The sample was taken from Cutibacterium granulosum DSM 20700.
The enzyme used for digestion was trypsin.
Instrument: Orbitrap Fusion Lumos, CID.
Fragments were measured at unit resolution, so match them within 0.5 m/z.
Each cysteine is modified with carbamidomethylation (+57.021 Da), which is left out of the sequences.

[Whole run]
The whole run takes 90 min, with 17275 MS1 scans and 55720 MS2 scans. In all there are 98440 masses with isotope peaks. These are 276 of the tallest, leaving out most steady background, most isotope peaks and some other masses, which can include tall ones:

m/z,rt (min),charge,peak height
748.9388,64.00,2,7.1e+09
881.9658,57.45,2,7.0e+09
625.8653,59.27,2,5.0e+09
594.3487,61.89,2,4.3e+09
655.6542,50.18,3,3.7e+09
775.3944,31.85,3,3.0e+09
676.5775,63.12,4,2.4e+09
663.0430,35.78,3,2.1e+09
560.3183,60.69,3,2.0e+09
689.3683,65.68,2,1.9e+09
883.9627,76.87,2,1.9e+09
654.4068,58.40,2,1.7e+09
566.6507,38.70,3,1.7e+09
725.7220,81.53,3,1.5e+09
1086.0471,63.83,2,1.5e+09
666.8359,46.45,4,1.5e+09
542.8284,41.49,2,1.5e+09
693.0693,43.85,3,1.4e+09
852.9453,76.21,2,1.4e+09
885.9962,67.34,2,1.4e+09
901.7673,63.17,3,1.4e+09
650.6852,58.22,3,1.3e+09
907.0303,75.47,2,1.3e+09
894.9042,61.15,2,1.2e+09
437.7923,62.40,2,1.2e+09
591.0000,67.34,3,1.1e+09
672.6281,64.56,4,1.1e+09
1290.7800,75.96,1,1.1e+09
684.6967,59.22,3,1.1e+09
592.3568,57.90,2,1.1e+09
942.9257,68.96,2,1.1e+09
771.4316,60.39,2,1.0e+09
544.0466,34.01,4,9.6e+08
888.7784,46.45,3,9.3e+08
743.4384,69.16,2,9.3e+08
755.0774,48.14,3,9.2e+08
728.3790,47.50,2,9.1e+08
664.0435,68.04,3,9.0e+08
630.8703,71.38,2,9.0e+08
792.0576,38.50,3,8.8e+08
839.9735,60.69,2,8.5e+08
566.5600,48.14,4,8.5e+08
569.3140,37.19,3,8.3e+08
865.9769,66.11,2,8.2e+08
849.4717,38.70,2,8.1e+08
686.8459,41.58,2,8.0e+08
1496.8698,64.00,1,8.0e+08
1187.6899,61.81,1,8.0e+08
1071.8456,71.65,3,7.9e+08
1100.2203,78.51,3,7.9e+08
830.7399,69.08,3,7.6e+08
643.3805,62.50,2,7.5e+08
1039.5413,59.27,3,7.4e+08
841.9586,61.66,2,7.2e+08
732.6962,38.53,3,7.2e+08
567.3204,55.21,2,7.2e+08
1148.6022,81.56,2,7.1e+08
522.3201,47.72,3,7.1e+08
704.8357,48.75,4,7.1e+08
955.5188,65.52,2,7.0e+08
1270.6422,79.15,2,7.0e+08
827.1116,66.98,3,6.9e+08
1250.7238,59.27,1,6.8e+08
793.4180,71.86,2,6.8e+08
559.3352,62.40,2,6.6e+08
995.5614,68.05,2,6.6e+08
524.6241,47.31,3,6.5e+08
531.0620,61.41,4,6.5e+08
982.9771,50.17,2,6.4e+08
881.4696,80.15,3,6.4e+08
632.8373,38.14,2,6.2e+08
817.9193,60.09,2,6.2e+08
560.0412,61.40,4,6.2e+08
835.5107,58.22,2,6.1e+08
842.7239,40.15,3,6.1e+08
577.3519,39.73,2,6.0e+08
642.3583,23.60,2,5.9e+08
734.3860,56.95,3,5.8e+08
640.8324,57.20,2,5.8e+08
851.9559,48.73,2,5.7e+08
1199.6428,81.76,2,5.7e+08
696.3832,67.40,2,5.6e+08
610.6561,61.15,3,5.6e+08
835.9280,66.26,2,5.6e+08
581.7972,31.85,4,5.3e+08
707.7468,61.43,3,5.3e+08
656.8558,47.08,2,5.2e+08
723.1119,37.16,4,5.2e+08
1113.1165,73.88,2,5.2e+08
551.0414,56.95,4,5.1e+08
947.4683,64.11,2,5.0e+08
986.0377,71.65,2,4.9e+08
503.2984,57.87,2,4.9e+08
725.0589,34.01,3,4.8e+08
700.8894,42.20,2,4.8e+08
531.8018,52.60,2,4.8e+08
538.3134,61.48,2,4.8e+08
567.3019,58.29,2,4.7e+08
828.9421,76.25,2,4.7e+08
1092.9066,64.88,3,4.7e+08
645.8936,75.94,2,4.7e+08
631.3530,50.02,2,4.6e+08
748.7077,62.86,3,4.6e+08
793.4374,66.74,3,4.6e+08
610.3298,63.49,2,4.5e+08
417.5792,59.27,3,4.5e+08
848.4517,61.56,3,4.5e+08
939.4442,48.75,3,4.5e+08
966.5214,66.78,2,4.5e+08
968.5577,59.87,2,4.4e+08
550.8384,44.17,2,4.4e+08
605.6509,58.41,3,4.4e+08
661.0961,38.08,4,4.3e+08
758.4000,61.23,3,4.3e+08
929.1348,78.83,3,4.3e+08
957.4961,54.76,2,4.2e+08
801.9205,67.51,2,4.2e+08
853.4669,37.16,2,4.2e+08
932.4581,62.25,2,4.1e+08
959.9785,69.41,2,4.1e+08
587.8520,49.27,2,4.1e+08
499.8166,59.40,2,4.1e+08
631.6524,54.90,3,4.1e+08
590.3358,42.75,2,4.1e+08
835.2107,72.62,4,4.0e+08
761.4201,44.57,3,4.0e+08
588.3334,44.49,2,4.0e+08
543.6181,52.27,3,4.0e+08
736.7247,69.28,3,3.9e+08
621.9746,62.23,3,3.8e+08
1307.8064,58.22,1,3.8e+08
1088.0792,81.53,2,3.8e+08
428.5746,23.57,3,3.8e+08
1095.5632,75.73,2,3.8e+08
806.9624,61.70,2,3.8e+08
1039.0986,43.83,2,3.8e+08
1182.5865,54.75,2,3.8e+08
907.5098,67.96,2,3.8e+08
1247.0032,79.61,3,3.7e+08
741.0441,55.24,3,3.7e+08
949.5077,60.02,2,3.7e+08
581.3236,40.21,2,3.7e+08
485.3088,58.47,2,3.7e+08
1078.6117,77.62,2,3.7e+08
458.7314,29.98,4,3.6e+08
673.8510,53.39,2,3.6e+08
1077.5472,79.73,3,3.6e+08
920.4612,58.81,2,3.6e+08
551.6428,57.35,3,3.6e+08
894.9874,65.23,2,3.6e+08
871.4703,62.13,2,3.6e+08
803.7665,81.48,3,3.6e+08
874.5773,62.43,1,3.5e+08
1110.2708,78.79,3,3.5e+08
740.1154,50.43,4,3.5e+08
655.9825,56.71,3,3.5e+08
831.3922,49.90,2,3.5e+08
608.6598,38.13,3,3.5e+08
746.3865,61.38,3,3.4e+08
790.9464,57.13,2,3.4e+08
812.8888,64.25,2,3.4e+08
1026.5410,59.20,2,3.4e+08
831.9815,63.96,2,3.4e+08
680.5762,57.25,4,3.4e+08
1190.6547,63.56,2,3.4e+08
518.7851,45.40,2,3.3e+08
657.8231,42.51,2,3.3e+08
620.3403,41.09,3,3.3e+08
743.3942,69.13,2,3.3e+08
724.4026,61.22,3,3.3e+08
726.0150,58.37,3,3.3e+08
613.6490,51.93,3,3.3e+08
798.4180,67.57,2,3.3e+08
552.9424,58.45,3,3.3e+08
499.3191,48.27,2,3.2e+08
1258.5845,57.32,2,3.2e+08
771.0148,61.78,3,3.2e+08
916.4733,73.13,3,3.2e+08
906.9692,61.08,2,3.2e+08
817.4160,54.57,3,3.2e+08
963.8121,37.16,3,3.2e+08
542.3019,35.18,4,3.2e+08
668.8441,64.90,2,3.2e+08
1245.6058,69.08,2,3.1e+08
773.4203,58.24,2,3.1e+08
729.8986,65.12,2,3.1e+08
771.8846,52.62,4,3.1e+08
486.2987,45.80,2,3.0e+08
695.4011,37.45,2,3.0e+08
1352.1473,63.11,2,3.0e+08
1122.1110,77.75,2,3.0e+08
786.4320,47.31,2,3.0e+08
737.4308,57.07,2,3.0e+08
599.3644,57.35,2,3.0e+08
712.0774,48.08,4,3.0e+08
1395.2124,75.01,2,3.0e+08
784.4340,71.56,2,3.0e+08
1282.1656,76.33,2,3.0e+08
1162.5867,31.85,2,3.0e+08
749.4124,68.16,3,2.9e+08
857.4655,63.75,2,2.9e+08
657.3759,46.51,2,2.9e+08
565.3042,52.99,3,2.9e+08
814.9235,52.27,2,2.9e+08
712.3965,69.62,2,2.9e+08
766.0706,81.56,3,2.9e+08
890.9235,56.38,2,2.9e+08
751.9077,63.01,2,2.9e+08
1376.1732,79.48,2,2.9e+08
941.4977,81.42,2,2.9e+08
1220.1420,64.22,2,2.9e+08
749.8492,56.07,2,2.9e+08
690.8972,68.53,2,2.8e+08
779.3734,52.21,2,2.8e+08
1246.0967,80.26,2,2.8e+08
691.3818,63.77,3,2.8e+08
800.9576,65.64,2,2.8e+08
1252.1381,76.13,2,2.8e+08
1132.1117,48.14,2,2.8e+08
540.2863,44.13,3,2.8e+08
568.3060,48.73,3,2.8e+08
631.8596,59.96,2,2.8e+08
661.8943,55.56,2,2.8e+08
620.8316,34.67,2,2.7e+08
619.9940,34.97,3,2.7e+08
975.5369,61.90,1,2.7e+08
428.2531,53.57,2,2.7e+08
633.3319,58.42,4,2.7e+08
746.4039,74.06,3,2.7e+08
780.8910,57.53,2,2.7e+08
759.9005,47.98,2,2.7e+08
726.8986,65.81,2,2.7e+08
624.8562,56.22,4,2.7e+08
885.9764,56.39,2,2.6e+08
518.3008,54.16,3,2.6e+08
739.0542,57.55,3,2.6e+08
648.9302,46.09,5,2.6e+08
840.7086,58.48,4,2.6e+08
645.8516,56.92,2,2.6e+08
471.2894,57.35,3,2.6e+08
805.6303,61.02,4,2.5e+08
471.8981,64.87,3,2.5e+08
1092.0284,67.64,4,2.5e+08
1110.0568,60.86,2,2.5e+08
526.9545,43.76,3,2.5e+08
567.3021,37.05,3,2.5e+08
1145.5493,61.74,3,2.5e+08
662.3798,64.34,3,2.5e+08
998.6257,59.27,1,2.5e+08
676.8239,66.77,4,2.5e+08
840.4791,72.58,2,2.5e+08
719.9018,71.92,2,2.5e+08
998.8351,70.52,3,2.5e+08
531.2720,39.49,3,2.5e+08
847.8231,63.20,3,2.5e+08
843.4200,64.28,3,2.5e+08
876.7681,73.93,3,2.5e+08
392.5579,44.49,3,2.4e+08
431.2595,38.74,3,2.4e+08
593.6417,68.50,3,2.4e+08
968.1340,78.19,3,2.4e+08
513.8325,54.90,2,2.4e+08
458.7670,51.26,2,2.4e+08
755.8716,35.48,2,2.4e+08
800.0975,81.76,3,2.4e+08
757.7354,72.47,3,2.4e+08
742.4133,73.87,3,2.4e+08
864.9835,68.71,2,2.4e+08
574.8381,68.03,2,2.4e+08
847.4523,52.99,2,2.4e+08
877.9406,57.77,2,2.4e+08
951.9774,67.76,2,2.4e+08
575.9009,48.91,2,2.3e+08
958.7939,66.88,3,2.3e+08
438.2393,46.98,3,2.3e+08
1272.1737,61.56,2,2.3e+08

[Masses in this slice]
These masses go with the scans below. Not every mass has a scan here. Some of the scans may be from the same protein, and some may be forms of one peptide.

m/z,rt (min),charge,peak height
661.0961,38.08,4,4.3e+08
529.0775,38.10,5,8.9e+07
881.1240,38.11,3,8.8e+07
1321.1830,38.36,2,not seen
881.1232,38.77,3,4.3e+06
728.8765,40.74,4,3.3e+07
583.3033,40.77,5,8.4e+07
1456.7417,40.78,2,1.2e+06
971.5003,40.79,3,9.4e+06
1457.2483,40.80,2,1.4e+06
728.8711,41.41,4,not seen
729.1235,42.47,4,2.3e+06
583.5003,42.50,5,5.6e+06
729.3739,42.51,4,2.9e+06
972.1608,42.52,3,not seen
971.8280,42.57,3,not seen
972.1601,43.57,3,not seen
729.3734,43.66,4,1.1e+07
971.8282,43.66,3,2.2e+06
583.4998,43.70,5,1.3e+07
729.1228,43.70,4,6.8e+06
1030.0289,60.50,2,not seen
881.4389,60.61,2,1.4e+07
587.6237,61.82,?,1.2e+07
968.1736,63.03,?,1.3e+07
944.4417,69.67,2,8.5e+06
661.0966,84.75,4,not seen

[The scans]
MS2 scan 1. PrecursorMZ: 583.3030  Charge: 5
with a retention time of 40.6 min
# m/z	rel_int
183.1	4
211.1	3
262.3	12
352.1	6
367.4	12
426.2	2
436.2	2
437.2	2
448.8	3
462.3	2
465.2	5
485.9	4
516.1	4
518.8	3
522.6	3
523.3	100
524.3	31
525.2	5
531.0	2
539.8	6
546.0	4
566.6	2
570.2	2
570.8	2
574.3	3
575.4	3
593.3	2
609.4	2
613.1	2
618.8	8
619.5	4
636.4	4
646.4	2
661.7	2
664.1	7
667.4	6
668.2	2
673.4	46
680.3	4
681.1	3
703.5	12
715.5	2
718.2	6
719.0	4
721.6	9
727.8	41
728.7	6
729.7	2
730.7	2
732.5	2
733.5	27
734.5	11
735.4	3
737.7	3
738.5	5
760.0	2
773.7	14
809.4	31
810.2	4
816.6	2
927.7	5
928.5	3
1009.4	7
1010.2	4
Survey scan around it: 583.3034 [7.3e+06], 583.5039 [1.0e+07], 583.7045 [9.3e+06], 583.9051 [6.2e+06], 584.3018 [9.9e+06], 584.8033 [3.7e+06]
Interpretation: DRFVTALKEEHQVGSGVYYPIPNHR (confident)
Fragment ions:
y4 523.3
b18^3 or b6-17 673.4
b12^2 or b19^3 727.8
y4 iso1 524.3
y6 733.5
y4^2 262.3
y6^2 367.4
y6 iso1 734.5
y12^2 680.3
y5 636.4

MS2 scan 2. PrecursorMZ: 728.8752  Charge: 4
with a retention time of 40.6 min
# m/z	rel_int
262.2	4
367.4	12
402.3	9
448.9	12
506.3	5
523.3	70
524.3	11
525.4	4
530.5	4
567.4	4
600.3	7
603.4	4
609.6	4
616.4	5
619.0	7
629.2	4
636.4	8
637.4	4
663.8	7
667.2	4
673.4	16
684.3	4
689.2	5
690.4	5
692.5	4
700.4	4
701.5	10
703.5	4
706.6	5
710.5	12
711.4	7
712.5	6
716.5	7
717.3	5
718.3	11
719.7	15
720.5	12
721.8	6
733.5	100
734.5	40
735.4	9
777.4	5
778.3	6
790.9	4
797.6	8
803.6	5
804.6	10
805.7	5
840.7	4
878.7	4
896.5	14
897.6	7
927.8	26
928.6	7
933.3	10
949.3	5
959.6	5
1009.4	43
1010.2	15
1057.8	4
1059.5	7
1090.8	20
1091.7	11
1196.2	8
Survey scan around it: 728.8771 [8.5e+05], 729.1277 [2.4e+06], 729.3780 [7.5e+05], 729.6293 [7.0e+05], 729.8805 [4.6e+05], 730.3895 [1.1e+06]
The same neutral mass as scan 1, at another charge and at about the same time. The peaks in common include that scan's y4, y5, y6 and y6^2.
Interpretation: DRFVTALKEEHQVGSGVYYPIPNHR (confident)
Fragment ions:
y6 733.5
y4 523.3
b18^2 1009.4
y6 iso1 734.5
b17^2 927.8
b19^2 1090.8
b6-17 or b18^3 673.4
y7 896.5
y6^2 367.4
y7^2 448.9
y4 iso1 524.3
y24^3 933.3
b7^2 or b3-17 402.3
y5 636.4
y6-17 716.5
y7 iso1 897.6
y8 1059.5
b7 803.6
y4-17 506.3
b6 690.4
b13^2 777.4

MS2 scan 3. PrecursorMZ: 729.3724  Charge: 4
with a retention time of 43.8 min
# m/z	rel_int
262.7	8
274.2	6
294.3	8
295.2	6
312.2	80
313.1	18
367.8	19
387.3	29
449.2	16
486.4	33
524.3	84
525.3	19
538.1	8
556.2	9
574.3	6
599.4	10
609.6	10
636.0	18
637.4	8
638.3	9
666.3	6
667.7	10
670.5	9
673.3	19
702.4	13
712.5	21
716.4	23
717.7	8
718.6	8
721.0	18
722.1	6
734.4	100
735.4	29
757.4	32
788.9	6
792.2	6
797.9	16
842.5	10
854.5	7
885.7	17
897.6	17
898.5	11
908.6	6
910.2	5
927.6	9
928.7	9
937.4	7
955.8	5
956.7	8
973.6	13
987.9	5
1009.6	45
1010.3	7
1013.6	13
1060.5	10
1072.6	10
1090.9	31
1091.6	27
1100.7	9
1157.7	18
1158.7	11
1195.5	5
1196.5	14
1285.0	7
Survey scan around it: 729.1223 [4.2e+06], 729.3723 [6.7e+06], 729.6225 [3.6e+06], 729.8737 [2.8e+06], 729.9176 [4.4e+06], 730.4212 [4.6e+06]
Interpretation: DRFVTALKEEHQVGSGVYYPIPN(deam)HR as its M+1 isotope (leaning); DR(cit)FVTALKEEHQVGSGVYYPIPN(deam)HR (doubtful); DRFVTALKEEHQ(deam)VGSGVYYPIPN(deam)HR (doubtful)
Fragment ions, assuming the first:
y6 734.4
y4 524.3
y2 312.2
b19^2 1090.9
y6 iso1 735.4
y6-18 716.4
y6^2 367.8
y4 iso1 525.3
b6-17 or b18^3 673.3
y7 897.6
y7^2 449.2
y7 iso1 898.5
y8 or b9 1060.5
y16^2 or b17^2 927.6
y2-18 294.3
y5 637.4
y4^2 262.7
b21^2 1195.5

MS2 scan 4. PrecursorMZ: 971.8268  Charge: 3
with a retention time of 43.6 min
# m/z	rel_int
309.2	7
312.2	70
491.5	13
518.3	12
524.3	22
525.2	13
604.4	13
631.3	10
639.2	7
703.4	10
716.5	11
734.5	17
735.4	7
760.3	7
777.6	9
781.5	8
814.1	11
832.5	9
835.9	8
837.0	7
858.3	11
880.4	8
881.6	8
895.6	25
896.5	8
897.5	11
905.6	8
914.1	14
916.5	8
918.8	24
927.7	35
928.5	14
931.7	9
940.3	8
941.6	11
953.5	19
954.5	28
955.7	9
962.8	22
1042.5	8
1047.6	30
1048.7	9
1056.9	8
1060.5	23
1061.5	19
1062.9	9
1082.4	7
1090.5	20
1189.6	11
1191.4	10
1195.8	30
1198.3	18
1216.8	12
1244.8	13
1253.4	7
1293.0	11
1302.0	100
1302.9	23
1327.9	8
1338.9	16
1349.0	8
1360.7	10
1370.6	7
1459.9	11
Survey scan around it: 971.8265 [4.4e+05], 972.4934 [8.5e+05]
Interpretation: DRFVTALKEEHQVGSGVYYPIPN(deam)HR (confident)
Fragment ions:
b23^2 1302.0
y2 312.2
y16^2 or b17^2 927.7
b21^2 1195.8
y8 1060.5
y4 524.3
b19^2 1090.5
y8 iso1 1061.5
y6 734.5
b24^3 914.1
y10 1216.8
b4 518.3
b10 1189.6
y7 897.5
y13 1459.9
y12 1360.7
y22^3 832.5
b8 931.7
b13^2 777.6
y6 iso1 735.4
b24^2 1370.6

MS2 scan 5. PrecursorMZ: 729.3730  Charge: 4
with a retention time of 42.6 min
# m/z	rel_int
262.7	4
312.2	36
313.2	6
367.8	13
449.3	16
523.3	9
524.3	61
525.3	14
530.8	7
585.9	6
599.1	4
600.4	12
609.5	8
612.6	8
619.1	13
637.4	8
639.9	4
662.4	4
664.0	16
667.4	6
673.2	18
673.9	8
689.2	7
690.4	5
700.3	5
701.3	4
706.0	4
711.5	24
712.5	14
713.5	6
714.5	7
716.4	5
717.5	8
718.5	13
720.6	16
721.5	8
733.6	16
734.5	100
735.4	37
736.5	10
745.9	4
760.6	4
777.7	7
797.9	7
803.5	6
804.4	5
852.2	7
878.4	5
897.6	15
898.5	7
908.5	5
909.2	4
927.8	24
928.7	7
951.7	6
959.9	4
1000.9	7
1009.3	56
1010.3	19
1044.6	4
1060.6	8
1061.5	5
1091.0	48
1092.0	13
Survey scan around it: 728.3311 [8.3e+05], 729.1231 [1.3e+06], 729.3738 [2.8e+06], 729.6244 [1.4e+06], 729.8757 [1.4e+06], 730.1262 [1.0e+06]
Interpretation: DRFVTALKEEHQVGSGVYYPIPN(deam)HR as its M+1 isotope (leaning); DRFVTALKEEHQ(deam)VGSGVYYPIPN(deam)HR (doubtful)
Either deamidation, or the instrument picked a heavier isotope.
Fragment ions, assuming the first:
y6 734.5
y4 524.3
b18^2 1009.3
b19^2 1091.0
y6 iso1 735.4
y2 312.2
y16^2 or b17^2 927.8
b18^3 or b6-17 673.2
b11^2 664.0
y7^2 449.3
y7 897.6
y4 iso1 525.3
y6^2 367.8
y6-17 717.5
y5 637.4
y7 iso1 898.5
b13^2 777.7
b7 803.5
y6-18 716.4

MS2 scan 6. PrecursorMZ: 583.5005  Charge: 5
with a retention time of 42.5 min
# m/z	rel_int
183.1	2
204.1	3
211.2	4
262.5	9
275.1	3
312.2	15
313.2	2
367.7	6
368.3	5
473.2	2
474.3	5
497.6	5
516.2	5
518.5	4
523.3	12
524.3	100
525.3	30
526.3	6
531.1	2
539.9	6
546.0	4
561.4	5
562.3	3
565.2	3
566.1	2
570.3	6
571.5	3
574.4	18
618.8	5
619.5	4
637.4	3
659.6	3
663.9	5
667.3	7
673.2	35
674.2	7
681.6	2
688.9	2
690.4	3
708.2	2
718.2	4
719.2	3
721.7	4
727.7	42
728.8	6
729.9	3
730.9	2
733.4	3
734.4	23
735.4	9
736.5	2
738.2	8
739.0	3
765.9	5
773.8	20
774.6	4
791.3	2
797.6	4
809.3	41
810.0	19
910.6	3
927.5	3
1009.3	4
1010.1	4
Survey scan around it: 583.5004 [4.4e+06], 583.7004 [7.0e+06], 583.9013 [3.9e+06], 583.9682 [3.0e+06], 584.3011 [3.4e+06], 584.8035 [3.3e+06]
Same neutral mass as scan 4, at another charge. Recurring here: scan 4's y2, y4 and y6.
Interpretation: DRFVTALKEEHQVGSGVYYPIPN(deam)HR (fairly confident)
Fragment ions:
y4 524.3
b19^3 or b12^2 727.7
b18^3 673.2
y4 iso1 525.3
y6 734.4
y2 312.2
y4^2 262.5
y6 iso1 735.4
y5 637.4
b6 690.4

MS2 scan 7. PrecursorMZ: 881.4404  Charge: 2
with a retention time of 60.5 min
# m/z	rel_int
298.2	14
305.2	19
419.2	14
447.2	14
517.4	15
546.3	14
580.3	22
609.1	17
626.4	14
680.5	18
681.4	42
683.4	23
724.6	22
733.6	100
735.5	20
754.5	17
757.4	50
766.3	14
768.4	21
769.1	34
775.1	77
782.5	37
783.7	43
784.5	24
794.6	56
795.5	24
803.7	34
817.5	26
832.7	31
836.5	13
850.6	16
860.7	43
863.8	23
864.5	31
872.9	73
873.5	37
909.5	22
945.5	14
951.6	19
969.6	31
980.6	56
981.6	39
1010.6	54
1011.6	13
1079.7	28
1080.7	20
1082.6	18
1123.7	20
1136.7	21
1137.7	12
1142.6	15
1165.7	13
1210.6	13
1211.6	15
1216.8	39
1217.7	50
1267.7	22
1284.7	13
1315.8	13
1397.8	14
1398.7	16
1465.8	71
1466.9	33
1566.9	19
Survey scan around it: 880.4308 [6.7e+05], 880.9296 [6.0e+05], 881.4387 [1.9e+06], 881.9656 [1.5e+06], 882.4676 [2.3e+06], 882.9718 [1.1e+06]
Interpretation: PEGYVHVYHQYTIR (confident)
Fragment ions:
precursor-18^2 872.9
b13^2 794.6
y7 980.6
y7 iso1 981.6
y9 1216.8
b7 782.5
y8 1079.7
y6 817.5
b6 683.4
y12^2 768.4
y8 iso1 1080.7
y5 680.5
b9 1082.6
y9^2 609.1
a7 754.5
b5 546.3
b8 945.5
b4 447.2
a4 419.2
y10 1315.8
b10 1210.6

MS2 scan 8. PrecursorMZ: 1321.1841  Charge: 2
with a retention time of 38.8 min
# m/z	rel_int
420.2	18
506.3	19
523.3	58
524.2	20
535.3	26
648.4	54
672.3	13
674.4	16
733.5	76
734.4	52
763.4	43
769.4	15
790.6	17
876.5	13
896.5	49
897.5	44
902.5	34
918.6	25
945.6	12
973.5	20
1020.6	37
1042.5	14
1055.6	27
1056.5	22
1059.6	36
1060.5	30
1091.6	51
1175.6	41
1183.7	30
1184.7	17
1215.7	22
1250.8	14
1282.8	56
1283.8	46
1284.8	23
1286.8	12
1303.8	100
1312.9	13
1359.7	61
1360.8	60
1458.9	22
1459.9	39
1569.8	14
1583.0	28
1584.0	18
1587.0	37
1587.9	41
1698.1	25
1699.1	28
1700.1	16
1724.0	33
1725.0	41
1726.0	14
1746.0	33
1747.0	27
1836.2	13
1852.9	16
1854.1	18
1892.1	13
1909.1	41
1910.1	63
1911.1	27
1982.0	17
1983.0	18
Against scan 2, the neutral mass is about 271.12 Da lighter. The peaks in common include scan 2's y4, y6, y7 and y8.
Interpretation: FVTALKEEHQVGSGVYYPIPNHR (confident)
Fragment ions:
y6 733.5
y12 1359.7
y12 iso1 1360.8
y4 523.3
b11 1282.8
y7 896.5
b11 iso1 1283.8
y15 iso1 1725.0
b17 1909.1
y14 iso1 1587.9
y14 1587.0
y8 1059.6
y15 1724.0
b16 1746.0
y8 iso1 1060.5
b10 1183.7
b15 1583.0
b16 iso1 1747.0
b9 or y18^2 1055.6
b8 918.6
y13 1458.9
y10 1215.7
y4 iso1 524.2
y4-17 506.3
y16 iso1 1854.1
b15 iso1 1584.0
y17 iso1 1983.0
b10 iso1 1184.7
y17 1982.0
y16 1852.9
y8-17 1042.5
y14-17 1569.8
b17-17 1892.1

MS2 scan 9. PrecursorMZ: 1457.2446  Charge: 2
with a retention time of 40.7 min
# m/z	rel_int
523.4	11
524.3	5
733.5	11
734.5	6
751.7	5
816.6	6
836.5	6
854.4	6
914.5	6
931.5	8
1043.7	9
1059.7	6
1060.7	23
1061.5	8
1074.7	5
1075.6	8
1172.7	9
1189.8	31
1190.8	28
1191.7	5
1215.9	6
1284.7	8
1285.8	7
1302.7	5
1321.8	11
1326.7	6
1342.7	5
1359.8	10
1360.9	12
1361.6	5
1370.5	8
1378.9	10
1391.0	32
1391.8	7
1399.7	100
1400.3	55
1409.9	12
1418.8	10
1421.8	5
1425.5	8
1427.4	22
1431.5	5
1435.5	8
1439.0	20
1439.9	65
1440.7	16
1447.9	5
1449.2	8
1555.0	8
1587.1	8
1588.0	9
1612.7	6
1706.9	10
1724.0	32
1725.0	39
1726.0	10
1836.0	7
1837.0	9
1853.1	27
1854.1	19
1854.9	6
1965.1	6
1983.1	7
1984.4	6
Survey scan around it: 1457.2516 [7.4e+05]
Interpretation: DRFVTALKEEHQVGSGVYYPIPNHR as its M+1 isotope (tentative); DRFVTALKEEHQ(deam)VGSGVYYPIPNHR (doubtful)
Either deamidation, or the instrument picked a heavier isotope.
Fragment ions, assuming the first:
y24^2 1399.7
y15 iso1 1725.0
y15 1724.0
b10 1189.8
b10 iso1 1190.8
y16 1853.1
b9 1060.7
y6 733.5
y4 523.4
y12 1359.8
y15-17 1706.9
y14 iso1 1588.0
b10-17 1172.7
b9-17 1043.7
b8 931.5
b9 iso1 1061.5
y14 1587.1
y11-18 1284.7
b11 1326.7
y8 1059.7
y6 iso1 734.5
b8-17 914.5
y10 1215.9
y17-17 1965.1
precursor-18^2 1447.9
y12-17 1342.7
y11 1302.7
y4 iso1 524.3

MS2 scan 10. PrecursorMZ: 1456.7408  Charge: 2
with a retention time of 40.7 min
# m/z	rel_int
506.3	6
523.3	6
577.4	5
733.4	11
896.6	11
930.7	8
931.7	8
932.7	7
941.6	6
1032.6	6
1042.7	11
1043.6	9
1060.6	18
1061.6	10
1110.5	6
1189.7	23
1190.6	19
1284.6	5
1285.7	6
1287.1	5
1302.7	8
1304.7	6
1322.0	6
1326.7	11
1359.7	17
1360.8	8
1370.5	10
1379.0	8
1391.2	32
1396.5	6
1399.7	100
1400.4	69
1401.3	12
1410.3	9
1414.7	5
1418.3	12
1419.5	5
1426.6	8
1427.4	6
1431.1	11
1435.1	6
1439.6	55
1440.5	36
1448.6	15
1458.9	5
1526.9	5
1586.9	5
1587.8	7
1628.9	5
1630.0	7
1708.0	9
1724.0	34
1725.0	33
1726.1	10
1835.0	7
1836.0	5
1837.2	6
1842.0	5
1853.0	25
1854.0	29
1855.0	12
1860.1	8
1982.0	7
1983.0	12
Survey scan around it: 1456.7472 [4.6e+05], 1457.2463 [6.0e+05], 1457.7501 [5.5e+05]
Same neutral mass as scan 2, at another charge and at about the same time. Recurring here: scan 2's y4, y6 and y7.
Interpretation: DRFVTALKEEHQVGSGVYYPIPNHR (confident)
Fragment ions:
y24^2 1399.7
y15 1724.0
y15 iso1 1725.0
y16 1853.0
b10 1189.7
b10 iso1 1190.6
b9 1060.6
y12 1359.7
precursor-17^2 1448.6
y6 733.4
b9-18 1042.7
b11 1326.7
y7 896.6
b9 iso1 1061.6
y11 1302.7
y12 iso1 1360.8
y17 1982.0
y16-18 1835.0
y4 523.3
a9 1032.6
y11-17 1285.7
y4-17 506.3
y14 1586.9
y13 1458.9
y11-18 1284.6

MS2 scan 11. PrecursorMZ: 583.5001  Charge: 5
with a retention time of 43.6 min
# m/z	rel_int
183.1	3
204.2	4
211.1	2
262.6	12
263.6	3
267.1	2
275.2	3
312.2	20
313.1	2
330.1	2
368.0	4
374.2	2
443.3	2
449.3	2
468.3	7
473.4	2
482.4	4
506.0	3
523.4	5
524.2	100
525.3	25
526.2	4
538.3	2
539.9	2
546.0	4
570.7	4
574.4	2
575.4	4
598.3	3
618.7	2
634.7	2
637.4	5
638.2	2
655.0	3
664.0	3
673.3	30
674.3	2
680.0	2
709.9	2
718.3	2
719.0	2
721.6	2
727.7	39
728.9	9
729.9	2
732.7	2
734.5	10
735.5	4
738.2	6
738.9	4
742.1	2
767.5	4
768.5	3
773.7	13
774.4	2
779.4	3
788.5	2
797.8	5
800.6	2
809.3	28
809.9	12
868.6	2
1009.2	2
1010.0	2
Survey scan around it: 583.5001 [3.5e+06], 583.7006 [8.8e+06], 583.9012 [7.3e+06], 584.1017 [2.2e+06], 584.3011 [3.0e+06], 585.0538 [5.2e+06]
Same precursor as scan 6. Shared peaks include scan 6's y2, y4, y4^2, y5 and y6.
Interpretation: DRFVTALKEEHQVGSGVYYPIPN(deam)HR (fairly confident)
Fragment ions:
y4 524.2
b19^3 or b12^2 727.7
b6-17 or b18^3 673.3
y4 iso1 525.3
y2 312.2
y4^2 262.6
y6 734.5
y5 637.4
y6 iso1 735.5
b11^2 664.0
y5 iso1 638.2

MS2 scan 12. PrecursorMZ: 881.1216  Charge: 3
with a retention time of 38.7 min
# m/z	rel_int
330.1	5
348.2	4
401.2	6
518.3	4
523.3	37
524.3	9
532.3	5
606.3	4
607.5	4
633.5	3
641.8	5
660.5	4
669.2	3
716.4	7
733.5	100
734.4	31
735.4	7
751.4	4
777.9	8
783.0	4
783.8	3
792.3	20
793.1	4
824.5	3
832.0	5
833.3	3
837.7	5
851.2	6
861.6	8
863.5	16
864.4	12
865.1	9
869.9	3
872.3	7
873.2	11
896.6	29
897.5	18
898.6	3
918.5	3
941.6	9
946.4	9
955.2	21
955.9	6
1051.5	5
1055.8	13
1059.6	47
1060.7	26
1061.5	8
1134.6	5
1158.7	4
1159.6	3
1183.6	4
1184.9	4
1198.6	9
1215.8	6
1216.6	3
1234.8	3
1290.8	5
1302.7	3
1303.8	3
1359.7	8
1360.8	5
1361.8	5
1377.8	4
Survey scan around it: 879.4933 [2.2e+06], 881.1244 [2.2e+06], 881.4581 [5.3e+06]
The same neutral mass as scan 8, in a different charge state and at about the same time. The peaks in common include that scan's b8, b10, y4, y6, y7, y8, y10 and y12.
Interpretation: FVTALKEEHQVGSGVYYPIPNHR (confident)
Fragment ions:
y6 733.5
y8 1059.6
y4 523.3
y6 iso1 734.4
y7 896.6
y8 iso1 1060.7
b17^2 955.2
b15^2 792.3
y7 iso1 897.5
y18^2 1055.8
b17-18^2 or b17-17^2 946.4
y4 iso1 524.3
y12 1359.7
y10 1215.8
b4-18 401.2
y12 iso1 1360.8
b11^2 641.8
b5 532.3
b10 1183.6
b3 348.2
y9 1158.7
b6 660.5
b8 918.5
y10 iso1 1216.6
y11 1302.7
y11 iso1 1303.8
y9 iso1 1159.6

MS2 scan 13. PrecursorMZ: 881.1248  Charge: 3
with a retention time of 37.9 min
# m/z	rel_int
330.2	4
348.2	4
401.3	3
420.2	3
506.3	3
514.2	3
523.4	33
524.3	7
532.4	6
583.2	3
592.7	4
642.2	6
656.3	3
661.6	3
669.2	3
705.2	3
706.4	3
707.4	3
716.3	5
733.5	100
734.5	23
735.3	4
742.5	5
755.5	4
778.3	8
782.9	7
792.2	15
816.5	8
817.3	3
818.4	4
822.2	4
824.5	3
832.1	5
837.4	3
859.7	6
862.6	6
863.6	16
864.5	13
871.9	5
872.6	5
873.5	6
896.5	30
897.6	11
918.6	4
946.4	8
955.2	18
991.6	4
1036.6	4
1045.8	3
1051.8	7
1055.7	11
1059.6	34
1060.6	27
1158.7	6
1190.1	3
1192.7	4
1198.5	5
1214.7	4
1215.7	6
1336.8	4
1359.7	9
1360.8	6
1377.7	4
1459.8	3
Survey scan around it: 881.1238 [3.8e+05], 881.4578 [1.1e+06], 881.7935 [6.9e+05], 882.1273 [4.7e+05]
The same neutral mass as scan 8, in a different charge state. The peaks in common include scan 8's b8, y4, y6, y7, y8, y10 and y12.
Interpretation: FVTALKEEHQVGSGVYYPIPNHR (confident)
Fragment ions:
y6 733.5
y8 1059.6
y4 523.4
y7 896.5
y8 iso1 1060.6
y6 iso1 734.5
b17^2 955.2
b15^2 792.2
y18^2 or b9 1055.7
y7 iso1 897.6
y12 1359.7
b17-18^2 or b17-17^2 946.4
y4 iso1 524.3
y10 1215.7
b5 532.4
y15^2 862.6
b16^2 873.5
y9 1158.7
y12 iso1 1360.8
b14^2 742.5
y17^2 991.6
b3 348.2
b8 918.6
b4-18 401.3
y4-17 506.3

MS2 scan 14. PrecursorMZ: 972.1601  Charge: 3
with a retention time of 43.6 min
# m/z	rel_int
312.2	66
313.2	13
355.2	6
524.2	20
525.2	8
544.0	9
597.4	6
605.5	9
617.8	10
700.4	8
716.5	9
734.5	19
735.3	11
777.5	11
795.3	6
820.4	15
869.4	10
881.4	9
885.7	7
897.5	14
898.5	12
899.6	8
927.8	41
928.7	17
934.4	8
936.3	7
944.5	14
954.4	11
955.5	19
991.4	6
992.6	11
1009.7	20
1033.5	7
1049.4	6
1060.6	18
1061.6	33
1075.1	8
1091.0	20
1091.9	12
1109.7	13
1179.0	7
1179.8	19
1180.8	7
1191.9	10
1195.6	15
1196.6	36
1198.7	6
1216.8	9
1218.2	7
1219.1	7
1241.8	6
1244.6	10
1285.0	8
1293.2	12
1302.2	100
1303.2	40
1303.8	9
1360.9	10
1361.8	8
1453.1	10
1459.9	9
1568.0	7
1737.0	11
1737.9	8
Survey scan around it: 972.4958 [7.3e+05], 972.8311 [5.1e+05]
Against scan 6, this peptide measures about 0.99 Da heavier. Shared peaks include that scan's y2, y4 and y6.
Interpretation: DRFVTALKEEHQ(deam)VGSGVYYPIPN(deam)HR (leaning); DRFVTALKEEHQVGSGVYYPIPN(deam)HR as its M+1 isotope (doubtful)
Either deamidation, or the instrument picked a heavier isotope.
Fragment ions, assuming the first:
b23^2 1302.2
y2 312.2
y16^2 or b17^2 927.8
b21^2 1196.6
b19^2 1091.0
b18^2 1009.7
y4 524.2
y6 734.5
y8 or b9 1060.6
y7 897.5
b23-18^2 1293.2
y17^2 992.6
b22^2 1244.6
b16-18^2 869.4
y6-18 716.5
y11 1303.8
y13 1459.9
y4 iso1 525.2
y14^2 795.3
y10-18 1198.7

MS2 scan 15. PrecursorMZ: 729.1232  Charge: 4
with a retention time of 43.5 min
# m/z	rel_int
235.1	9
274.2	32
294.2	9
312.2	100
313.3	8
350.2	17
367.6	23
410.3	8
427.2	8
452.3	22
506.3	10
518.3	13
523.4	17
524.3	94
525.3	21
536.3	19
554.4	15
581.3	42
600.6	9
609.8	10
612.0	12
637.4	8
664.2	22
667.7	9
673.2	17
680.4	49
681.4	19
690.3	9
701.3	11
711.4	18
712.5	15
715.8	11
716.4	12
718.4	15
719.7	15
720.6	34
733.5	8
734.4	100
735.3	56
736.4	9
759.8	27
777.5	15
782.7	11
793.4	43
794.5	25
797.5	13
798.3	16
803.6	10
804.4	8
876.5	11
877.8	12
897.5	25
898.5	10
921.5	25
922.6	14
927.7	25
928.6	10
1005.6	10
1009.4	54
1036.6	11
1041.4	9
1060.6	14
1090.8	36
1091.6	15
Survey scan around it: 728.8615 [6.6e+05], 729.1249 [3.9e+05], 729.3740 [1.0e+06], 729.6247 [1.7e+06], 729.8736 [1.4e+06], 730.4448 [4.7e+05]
Same neutral mass as scan 11, at another charge and at about the same time. Shared peaks include that scan's y2, y4, y5 and y6.
Interpretation: DRFVTALKEEHQVGSGVYYPIPN(deam)HR (confident)
Fragment ions:
y2 312.2
y6 734.4
y4 524.3
y6 iso1 735.3
b18^2 1009.4
b19^2 1090.8
y7 897.5
b17^2 or y16^2 927.7
y4 iso1 525.3
b13^2 777.5
y8 or b9 1060.6
b4 518.3
y6-18 716.4
b16^2 877.8
b7 803.6
y4-18 506.3
y7 iso1 898.5
b6 690.3
y2-18 294.2
y5 637.4
y3-17 410.3
y3 427.2

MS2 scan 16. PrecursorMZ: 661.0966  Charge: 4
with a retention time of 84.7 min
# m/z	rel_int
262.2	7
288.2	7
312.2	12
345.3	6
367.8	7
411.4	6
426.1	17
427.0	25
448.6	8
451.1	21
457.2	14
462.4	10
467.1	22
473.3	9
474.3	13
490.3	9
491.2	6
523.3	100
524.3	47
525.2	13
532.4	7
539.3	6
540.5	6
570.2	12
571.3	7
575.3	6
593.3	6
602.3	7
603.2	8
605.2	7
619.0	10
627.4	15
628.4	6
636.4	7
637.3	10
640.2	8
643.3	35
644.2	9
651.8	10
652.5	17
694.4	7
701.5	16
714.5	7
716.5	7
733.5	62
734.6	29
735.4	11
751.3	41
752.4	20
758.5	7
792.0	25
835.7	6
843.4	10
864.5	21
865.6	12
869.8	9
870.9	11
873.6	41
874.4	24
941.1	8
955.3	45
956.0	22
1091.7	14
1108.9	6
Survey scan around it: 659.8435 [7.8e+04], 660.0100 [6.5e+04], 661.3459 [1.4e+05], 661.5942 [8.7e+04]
The same neutral mass as scan 13, in a different charge state, but 47 min later. Recurring here: that scan's b5, b15^2, b16^2, b17^2, y4 and y6.
Interpretation: FVTALKEEHQVGSGVYYPIPNHR (fairly confident)
Fragment ions:
y4 523.3
y6 733.5
y4 iso1 524.3
b17^2 955.3
b16^2 873.6
y6 iso1 734.6
b15^2 792.0
b16-18^2 864.5
y3 426.1
y2 312.2
y11^2 651.8
b17^3 637.3
y5 636.4
y6-17 716.5
b5 532.4
y4^2 262.2
y15^3 575.3

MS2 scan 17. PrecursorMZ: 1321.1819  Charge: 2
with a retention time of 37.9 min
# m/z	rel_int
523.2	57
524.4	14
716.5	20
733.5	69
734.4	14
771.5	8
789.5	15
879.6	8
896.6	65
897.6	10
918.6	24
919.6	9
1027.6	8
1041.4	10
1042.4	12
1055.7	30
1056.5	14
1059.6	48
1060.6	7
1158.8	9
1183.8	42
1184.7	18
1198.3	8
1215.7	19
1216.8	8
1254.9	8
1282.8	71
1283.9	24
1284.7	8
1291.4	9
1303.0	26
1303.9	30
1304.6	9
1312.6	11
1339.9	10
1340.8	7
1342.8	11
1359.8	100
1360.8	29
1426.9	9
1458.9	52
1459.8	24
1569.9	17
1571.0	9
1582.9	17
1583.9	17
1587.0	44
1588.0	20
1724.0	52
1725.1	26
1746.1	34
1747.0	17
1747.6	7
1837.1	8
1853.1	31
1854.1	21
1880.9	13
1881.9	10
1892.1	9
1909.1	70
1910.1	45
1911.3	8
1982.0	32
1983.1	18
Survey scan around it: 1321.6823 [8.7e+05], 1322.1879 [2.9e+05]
Same neutral mass as scan 13, in a different charge state and at about the same time. Recurring here: scan 13's b8, y4, y6, y7, y8, y9, y10 and y12.
Interpretation: FVTALKEEHQVGSGVYYPIPNHR (confident)
Fragment ions:
y12 1359.8
b11 1282.8
b17 1909.1
y6 733.5
y7 896.6
y4 523.2
y15 1724.0
y13 1458.9
y8 1059.6
b17 iso1 1910.1
y14 1587.0
b10 1183.8
b16 1746.1
y17 1982.0
y16 1853.1
b9 1055.7
y12 iso1 1360.8
y15 iso1 1725.1
y11 1303.0
y13 iso1 1459.8
b8 918.6
b11 iso1 1283.9
y16 iso1 1854.1
y6-17 716.5
y14 iso1 1588.0
y10 1215.7
b10 iso1 1184.7
y17 iso1 1983.1
y14-17 1569.9
b16 iso1 1747.0
b15 1582.9
b15 iso1 1583.9
b7 789.5
y4 iso1 524.4
y6 iso1 734.4
y12-17 1342.8
precursor-18^2 1312.6
b12 1339.9
y7 iso1 897.6
b17-17 1892.1
y14-17 iso1 1571.0
y9 1158.8
b8 iso1 919.6
b13 1426.9
b7-18 771.5
y21^2 1198.3
y7-17 879.6
a11 1254.9
y10 iso1 1216.8
y8 iso1 1060.6
b12 iso1 1340.8

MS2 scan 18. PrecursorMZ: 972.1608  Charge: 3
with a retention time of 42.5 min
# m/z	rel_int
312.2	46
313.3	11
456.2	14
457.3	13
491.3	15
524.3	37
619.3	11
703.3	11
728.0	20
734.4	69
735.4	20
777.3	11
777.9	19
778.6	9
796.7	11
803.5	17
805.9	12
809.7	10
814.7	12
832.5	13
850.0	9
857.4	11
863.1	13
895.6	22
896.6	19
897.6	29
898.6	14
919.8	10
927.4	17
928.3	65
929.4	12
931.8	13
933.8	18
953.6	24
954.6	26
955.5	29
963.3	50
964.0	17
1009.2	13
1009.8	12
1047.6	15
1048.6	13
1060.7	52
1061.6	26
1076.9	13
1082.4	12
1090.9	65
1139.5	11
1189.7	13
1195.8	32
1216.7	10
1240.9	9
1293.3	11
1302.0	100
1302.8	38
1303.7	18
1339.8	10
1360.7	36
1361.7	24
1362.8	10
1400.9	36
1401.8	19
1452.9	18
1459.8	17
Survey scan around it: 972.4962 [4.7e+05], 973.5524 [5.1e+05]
Interpretation: DRFVTALKEEHQVGSGVYYPIPN(deam)HR as its M+1 isotope (fairly confident)
Fragment ions:
b23^2 1302.0
y6 734.4
b19^2 1090.9
b9 or y8 1060.7
y2 312.2
y4 524.3
y12 1360.7
b21^2 1195.8
y7 897.6
y12 iso1 1361.7
y6 iso1 735.4
b12^2 728.0
y11 1303.7
y24^3 933.8
y13 1459.8
b7 803.5
y16^2 or b17^2 927.4
y7 iso1 898.6
b10 1189.7
y22^3 832.5
b18^2 1009.2
y15^2 863.1
b14^2 805.9
b13^2 777.3
b5 or y5-18 619.3
y10 1216.7

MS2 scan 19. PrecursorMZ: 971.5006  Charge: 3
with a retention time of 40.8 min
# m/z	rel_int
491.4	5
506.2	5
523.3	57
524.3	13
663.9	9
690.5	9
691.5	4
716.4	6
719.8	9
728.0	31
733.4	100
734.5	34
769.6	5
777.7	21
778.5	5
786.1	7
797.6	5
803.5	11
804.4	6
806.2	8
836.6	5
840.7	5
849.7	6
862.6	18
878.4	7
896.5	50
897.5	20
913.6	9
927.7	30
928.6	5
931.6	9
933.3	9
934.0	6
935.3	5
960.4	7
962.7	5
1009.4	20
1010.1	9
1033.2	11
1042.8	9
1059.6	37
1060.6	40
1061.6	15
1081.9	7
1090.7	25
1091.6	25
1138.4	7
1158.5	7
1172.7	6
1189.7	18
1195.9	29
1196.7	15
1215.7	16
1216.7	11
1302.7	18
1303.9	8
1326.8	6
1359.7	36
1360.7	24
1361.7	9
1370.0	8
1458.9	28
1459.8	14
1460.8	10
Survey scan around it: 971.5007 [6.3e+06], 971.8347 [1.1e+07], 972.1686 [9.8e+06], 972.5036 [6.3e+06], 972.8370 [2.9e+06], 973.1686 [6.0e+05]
The same neutral mass as scan 2, at another charge and at about the same time. The peaks in common include scan 2's b17^2, b18^2, b19^2, y4, y6, y7, y8 and y24^3.
Interpretation: DRFVTALKEEHQVGSGVYYPIPNHR (confident)
Fragment ions:
y6 733.4
y4 523.3
y7 896.5
b9 1060.6
y8 1059.6
y12 1359.7
y6 iso1 734.5
b12^2 728.0
b17^2 927.7
b21^2 1195.9
y13 1458.9
b19^2 1090.7
y12 iso1 1360.7
b13^2 777.7
y7 iso1 897.5
b18^2 1009.4
b10 1189.7
y11 1302.7
y15^2 862.6
y10 1215.7
b9 iso1 1061.6
y13 iso1 1459.8
y4 iso1 524.3
b7 803.5
y10 iso1 1216.7
y24^3 933.3
b8 931.6
b6 690.5
b8-18 or b24^3 913.6
b11^2 663.9
b24^2 1370.0
b14^2 806.2
y9 1158.5
b11 1326.8
b7 iso1 804.4
b15^2 849.7
y6-17 716.4
b10-17 1172.7
y4-17 506.2
b6 iso1 691.5

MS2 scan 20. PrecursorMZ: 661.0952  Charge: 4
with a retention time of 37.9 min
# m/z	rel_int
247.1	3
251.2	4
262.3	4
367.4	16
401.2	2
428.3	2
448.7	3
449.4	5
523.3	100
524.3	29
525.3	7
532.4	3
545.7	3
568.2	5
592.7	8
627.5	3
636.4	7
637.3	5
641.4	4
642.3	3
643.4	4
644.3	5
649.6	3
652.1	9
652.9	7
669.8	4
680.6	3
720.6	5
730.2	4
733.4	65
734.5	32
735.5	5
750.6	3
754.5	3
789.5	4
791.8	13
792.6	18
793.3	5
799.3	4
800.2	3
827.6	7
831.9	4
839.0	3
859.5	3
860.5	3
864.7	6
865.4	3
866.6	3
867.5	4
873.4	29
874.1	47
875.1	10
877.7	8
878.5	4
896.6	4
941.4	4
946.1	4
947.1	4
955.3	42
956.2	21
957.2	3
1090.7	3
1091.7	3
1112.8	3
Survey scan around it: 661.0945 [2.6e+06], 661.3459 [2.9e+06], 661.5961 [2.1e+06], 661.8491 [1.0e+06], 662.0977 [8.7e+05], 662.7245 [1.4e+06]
Same neutral mass as scan 13, in a different charge state and at about the same time. Recurring here: scan 13's b5, b15^2, b16^2, b17^2, y4, y6 and y7.
Interpretation: FVTALKEEHQVGSGVYYPIPNHR (confident)
Fragment ions:
y4 523.3
y6 733.4
b17^2 955.3
y6 iso1 734.5
b16^2 873.4
y4 iso1 524.3
y6^2 367.4
b15^2 791.8
y11^2 652.1
b10^2 592.7
y5 636.4
b7 789.5
y7 896.6
b5 532.4
b2 247.1
y12^2 680.6

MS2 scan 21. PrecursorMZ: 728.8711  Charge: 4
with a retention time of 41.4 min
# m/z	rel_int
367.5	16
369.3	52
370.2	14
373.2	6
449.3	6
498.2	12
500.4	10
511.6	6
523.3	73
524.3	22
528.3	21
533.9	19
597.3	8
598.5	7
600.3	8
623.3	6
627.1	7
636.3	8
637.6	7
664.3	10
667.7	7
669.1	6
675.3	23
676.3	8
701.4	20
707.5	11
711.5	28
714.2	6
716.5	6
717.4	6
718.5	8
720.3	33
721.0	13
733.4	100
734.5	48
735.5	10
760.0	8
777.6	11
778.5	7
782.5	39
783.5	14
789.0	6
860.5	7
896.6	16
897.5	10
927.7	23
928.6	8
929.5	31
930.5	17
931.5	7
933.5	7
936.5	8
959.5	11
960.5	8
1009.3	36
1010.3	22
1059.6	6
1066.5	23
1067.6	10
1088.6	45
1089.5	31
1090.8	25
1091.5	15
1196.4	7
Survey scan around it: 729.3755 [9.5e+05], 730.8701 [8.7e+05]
The same neutral mass as scan 10, in a different charge state. Shared peaks include that scan's y4, y6 and y7.
Interpretation: DRFVTALKEEHQVGSGVYYPIPNHR (fairly confident)
Fragment ions:
y6 733.4
y4 523.3
y6 iso1 734.5
b18^2 1009.3
b17^2 927.7
y4 iso1 524.3
y6^2 367.5
y7 896.6
y13-18^2 721.0
b13^2 777.6
y7 iso1 897.5
b4-18 500.4
y5 636.3
y24^3 933.5
y8 1059.6

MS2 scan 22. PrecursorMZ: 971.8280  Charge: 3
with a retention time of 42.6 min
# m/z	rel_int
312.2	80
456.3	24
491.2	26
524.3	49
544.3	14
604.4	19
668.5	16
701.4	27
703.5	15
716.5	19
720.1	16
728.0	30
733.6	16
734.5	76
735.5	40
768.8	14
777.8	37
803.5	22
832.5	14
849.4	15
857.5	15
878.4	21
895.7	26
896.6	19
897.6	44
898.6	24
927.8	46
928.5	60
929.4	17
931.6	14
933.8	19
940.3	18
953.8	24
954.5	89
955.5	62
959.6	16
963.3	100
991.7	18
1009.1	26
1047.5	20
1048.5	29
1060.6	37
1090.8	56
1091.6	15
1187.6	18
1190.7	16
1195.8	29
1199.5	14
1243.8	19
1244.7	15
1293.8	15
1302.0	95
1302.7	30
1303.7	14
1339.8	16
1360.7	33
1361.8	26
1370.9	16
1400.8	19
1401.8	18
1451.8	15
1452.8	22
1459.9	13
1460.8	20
The same neutral mass as scan 15, at another charge. The peaks in common include scan 15's b7, b13^2, b18^2, b19^2, y2, y4, y6 and y7.
Interpretation: DRFVTALKEEHQVGSGVYYPIPN(deam)HR (confident)
Fragment ions:
b23^2 1302.0
y2 312.2
y6 734.5
b19^2 1090.8
y4 524.3
y16^2 or b17^2 927.8
y7 897.6
y6 iso1 735.5
y8 or b9 1060.6
b13^2 777.8
y12 1360.7
b12^2 728.0
b21^2 1195.8
b18^2 1009.1
y12 iso1 1361.8
y7 iso1 898.6
b7 803.5
b16^2 878.4
y24^3 933.8
y6-18 716.5
b15^2 849.4
y11 1303.7
b8 931.6
y13 1459.9

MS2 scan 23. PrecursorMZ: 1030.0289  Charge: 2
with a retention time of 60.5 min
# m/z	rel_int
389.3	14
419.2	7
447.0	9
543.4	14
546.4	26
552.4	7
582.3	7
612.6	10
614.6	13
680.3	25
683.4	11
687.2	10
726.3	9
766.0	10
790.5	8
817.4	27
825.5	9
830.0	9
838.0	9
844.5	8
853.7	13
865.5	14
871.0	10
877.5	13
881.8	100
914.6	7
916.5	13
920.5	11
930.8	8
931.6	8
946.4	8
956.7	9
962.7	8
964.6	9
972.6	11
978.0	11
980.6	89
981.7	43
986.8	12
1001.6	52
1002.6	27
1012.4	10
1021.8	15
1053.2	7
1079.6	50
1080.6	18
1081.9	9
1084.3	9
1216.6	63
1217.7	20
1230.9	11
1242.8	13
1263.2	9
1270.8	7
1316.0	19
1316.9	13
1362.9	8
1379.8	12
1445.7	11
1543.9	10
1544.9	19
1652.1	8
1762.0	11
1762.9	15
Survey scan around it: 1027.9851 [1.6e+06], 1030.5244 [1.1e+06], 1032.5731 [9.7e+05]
Against scan 7, this peptide measures about 297.18 Da heavier. Recurring here: scan 7's y5, y6, y8 and y9. Shifted by that mass: scan 7's b8 to 1242.8 (b11 here), b9 to 1379.8 (b12 here).
Interpretation: PTVPEGYVHVYHQYTIR (confident)
Fragment ions:
y14^2 881.8
y7 or b9 980.6
y9 1216.6
y8 1079.6
y6 817.4
y5 680.3
y9 iso1 1217.7
y8 iso1 1080.6
y3 389.3
b11 1242.8
b12 1379.8
y16-18^2 972.6
y14 1762.0
b8-18 825.5
b7-18 726.3
y4 552.4

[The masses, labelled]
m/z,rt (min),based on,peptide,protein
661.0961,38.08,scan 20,FVTALKEEHQVGSGVYYPIPNHR,Aminotransferase DegT (A0A9X5LTF0)
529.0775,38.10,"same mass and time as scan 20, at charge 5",FVTALKEEHQVGSGVYYPIPNHR,Aminotransferase DegT (A0A9X5LTF0)
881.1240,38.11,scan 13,FVTALKEEHQVGSGVYYPIPNHR,Aminotransferase DegT (A0A9X5LTF0)
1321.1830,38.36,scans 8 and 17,FVTALKEEHQVGSGVYYPIPNHR,Aminotransferase DegT (A0A9X5LTF0)
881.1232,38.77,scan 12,FVTALKEEHQVGSGVYYPIPNHR,Aminotransferase DegT (A0A9X5LTF0)
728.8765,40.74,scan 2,DRFVTALKEEHQVGSGVYYPIPNHR,Aminotransferase DegT (A0A9X5LTF0)
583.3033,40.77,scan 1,DRFVTALKEEHQVGSGVYYPIPNHR,Aminotransferase DegT (A0A9X5LTF0)
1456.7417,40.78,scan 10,DRFVTALKEEHQVGSGVYYPIPNHR,Aminotransferase DegT (A0A9X5LTF0)
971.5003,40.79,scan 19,DRFVTALKEEHQVGSGVYYPIPNHR,Aminotransferase DegT (A0A9X5LTF0)
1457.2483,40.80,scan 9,DRFVTALKEEHQVGSGVYYPIPNHR as its M+1 isotope (uncertain),Aminotransferase DegT (A0A9X5LTF0)
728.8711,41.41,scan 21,DRFVTALKEEHQVGSGVYYPIPNHR,Aminotransferase DegT (A0A9X5LTF0)
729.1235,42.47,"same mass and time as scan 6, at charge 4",DRFVTALKEEHQVGSGVYYPIPN(deam)HR,Aminotransferase DegT (A0A9X5LTF0)
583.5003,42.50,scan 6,DRFVTALKEEHQVGSGVYYPIPN(deam)HR,Aminotransferase DegT (A0A9X5LTF0)
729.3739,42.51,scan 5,DRFVTALKEEHQVGSGVYYPIPN(deam)HR as its M+1 isotope (uncertain),Aminotransferase DegT (A0A9X5LTF0)
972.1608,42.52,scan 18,DRFVTALKEEHQVGSGVYYPIPN(deam)HR as its M+1 isotope,Aminotransferase DegT (A0A9X5LTF0)
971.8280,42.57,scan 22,DRFVTALKEEHQVGSGVYYPIPN(deam)HR,Aminotransferase DegT (A0A9X5LTF0)
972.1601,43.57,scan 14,DRFVTALKEEHQ(deam)VGSGVYYPIPN(deam)HR (uncertain),Aminotransferase DegT (A0A9X5LTF0)
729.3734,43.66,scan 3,DRFVTALKEEHQVGSGVYYPIPN(deam)HR as its M+1 isotope (modification uncertain),Aminotransferase DegT (A0A9X5LTF0)
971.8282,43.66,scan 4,DRFVTALKEEHQVGSGVYYPIPN(deam)HR,Aminotransferase DegT (A0A9X5LTF0)
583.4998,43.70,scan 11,DRFVTALKEEHQVGSGVYYPIPN(deam)HR,Aminotransferase DegT (A0A9X5LTF0)
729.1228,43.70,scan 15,DRFVTALKEEHQVGSGVYYPIPN(deam)HR,Aminotransferase DegT (A0A9X5LTF0)
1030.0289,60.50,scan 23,PTVPEGYVHVYHQYTIR,Aminotransferase DegT (A0A9X5LTF0)
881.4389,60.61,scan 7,PEGYVHVYHQYTIR,Aminotransferase DegT (A0A9X5LTF0)
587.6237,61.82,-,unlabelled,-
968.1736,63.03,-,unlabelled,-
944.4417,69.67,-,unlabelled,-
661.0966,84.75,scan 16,FVTALKEEHQVGSGVYYPIPNHR,Aminotransferase DegT (A0A9X5LTF0)

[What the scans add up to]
- Scans 1, 2, 3, 4, 5, 6, 7, 8, 9, 10, 11, 12, 13, 14, 15, 16, 17, 18, 19, 20, 21, 22 and 23: 4 peptides of Aminotransferase DegT (L860_08845, A0A9X5LTF0). These scans cover residues 268-284 and 294-318 of its 370 residues.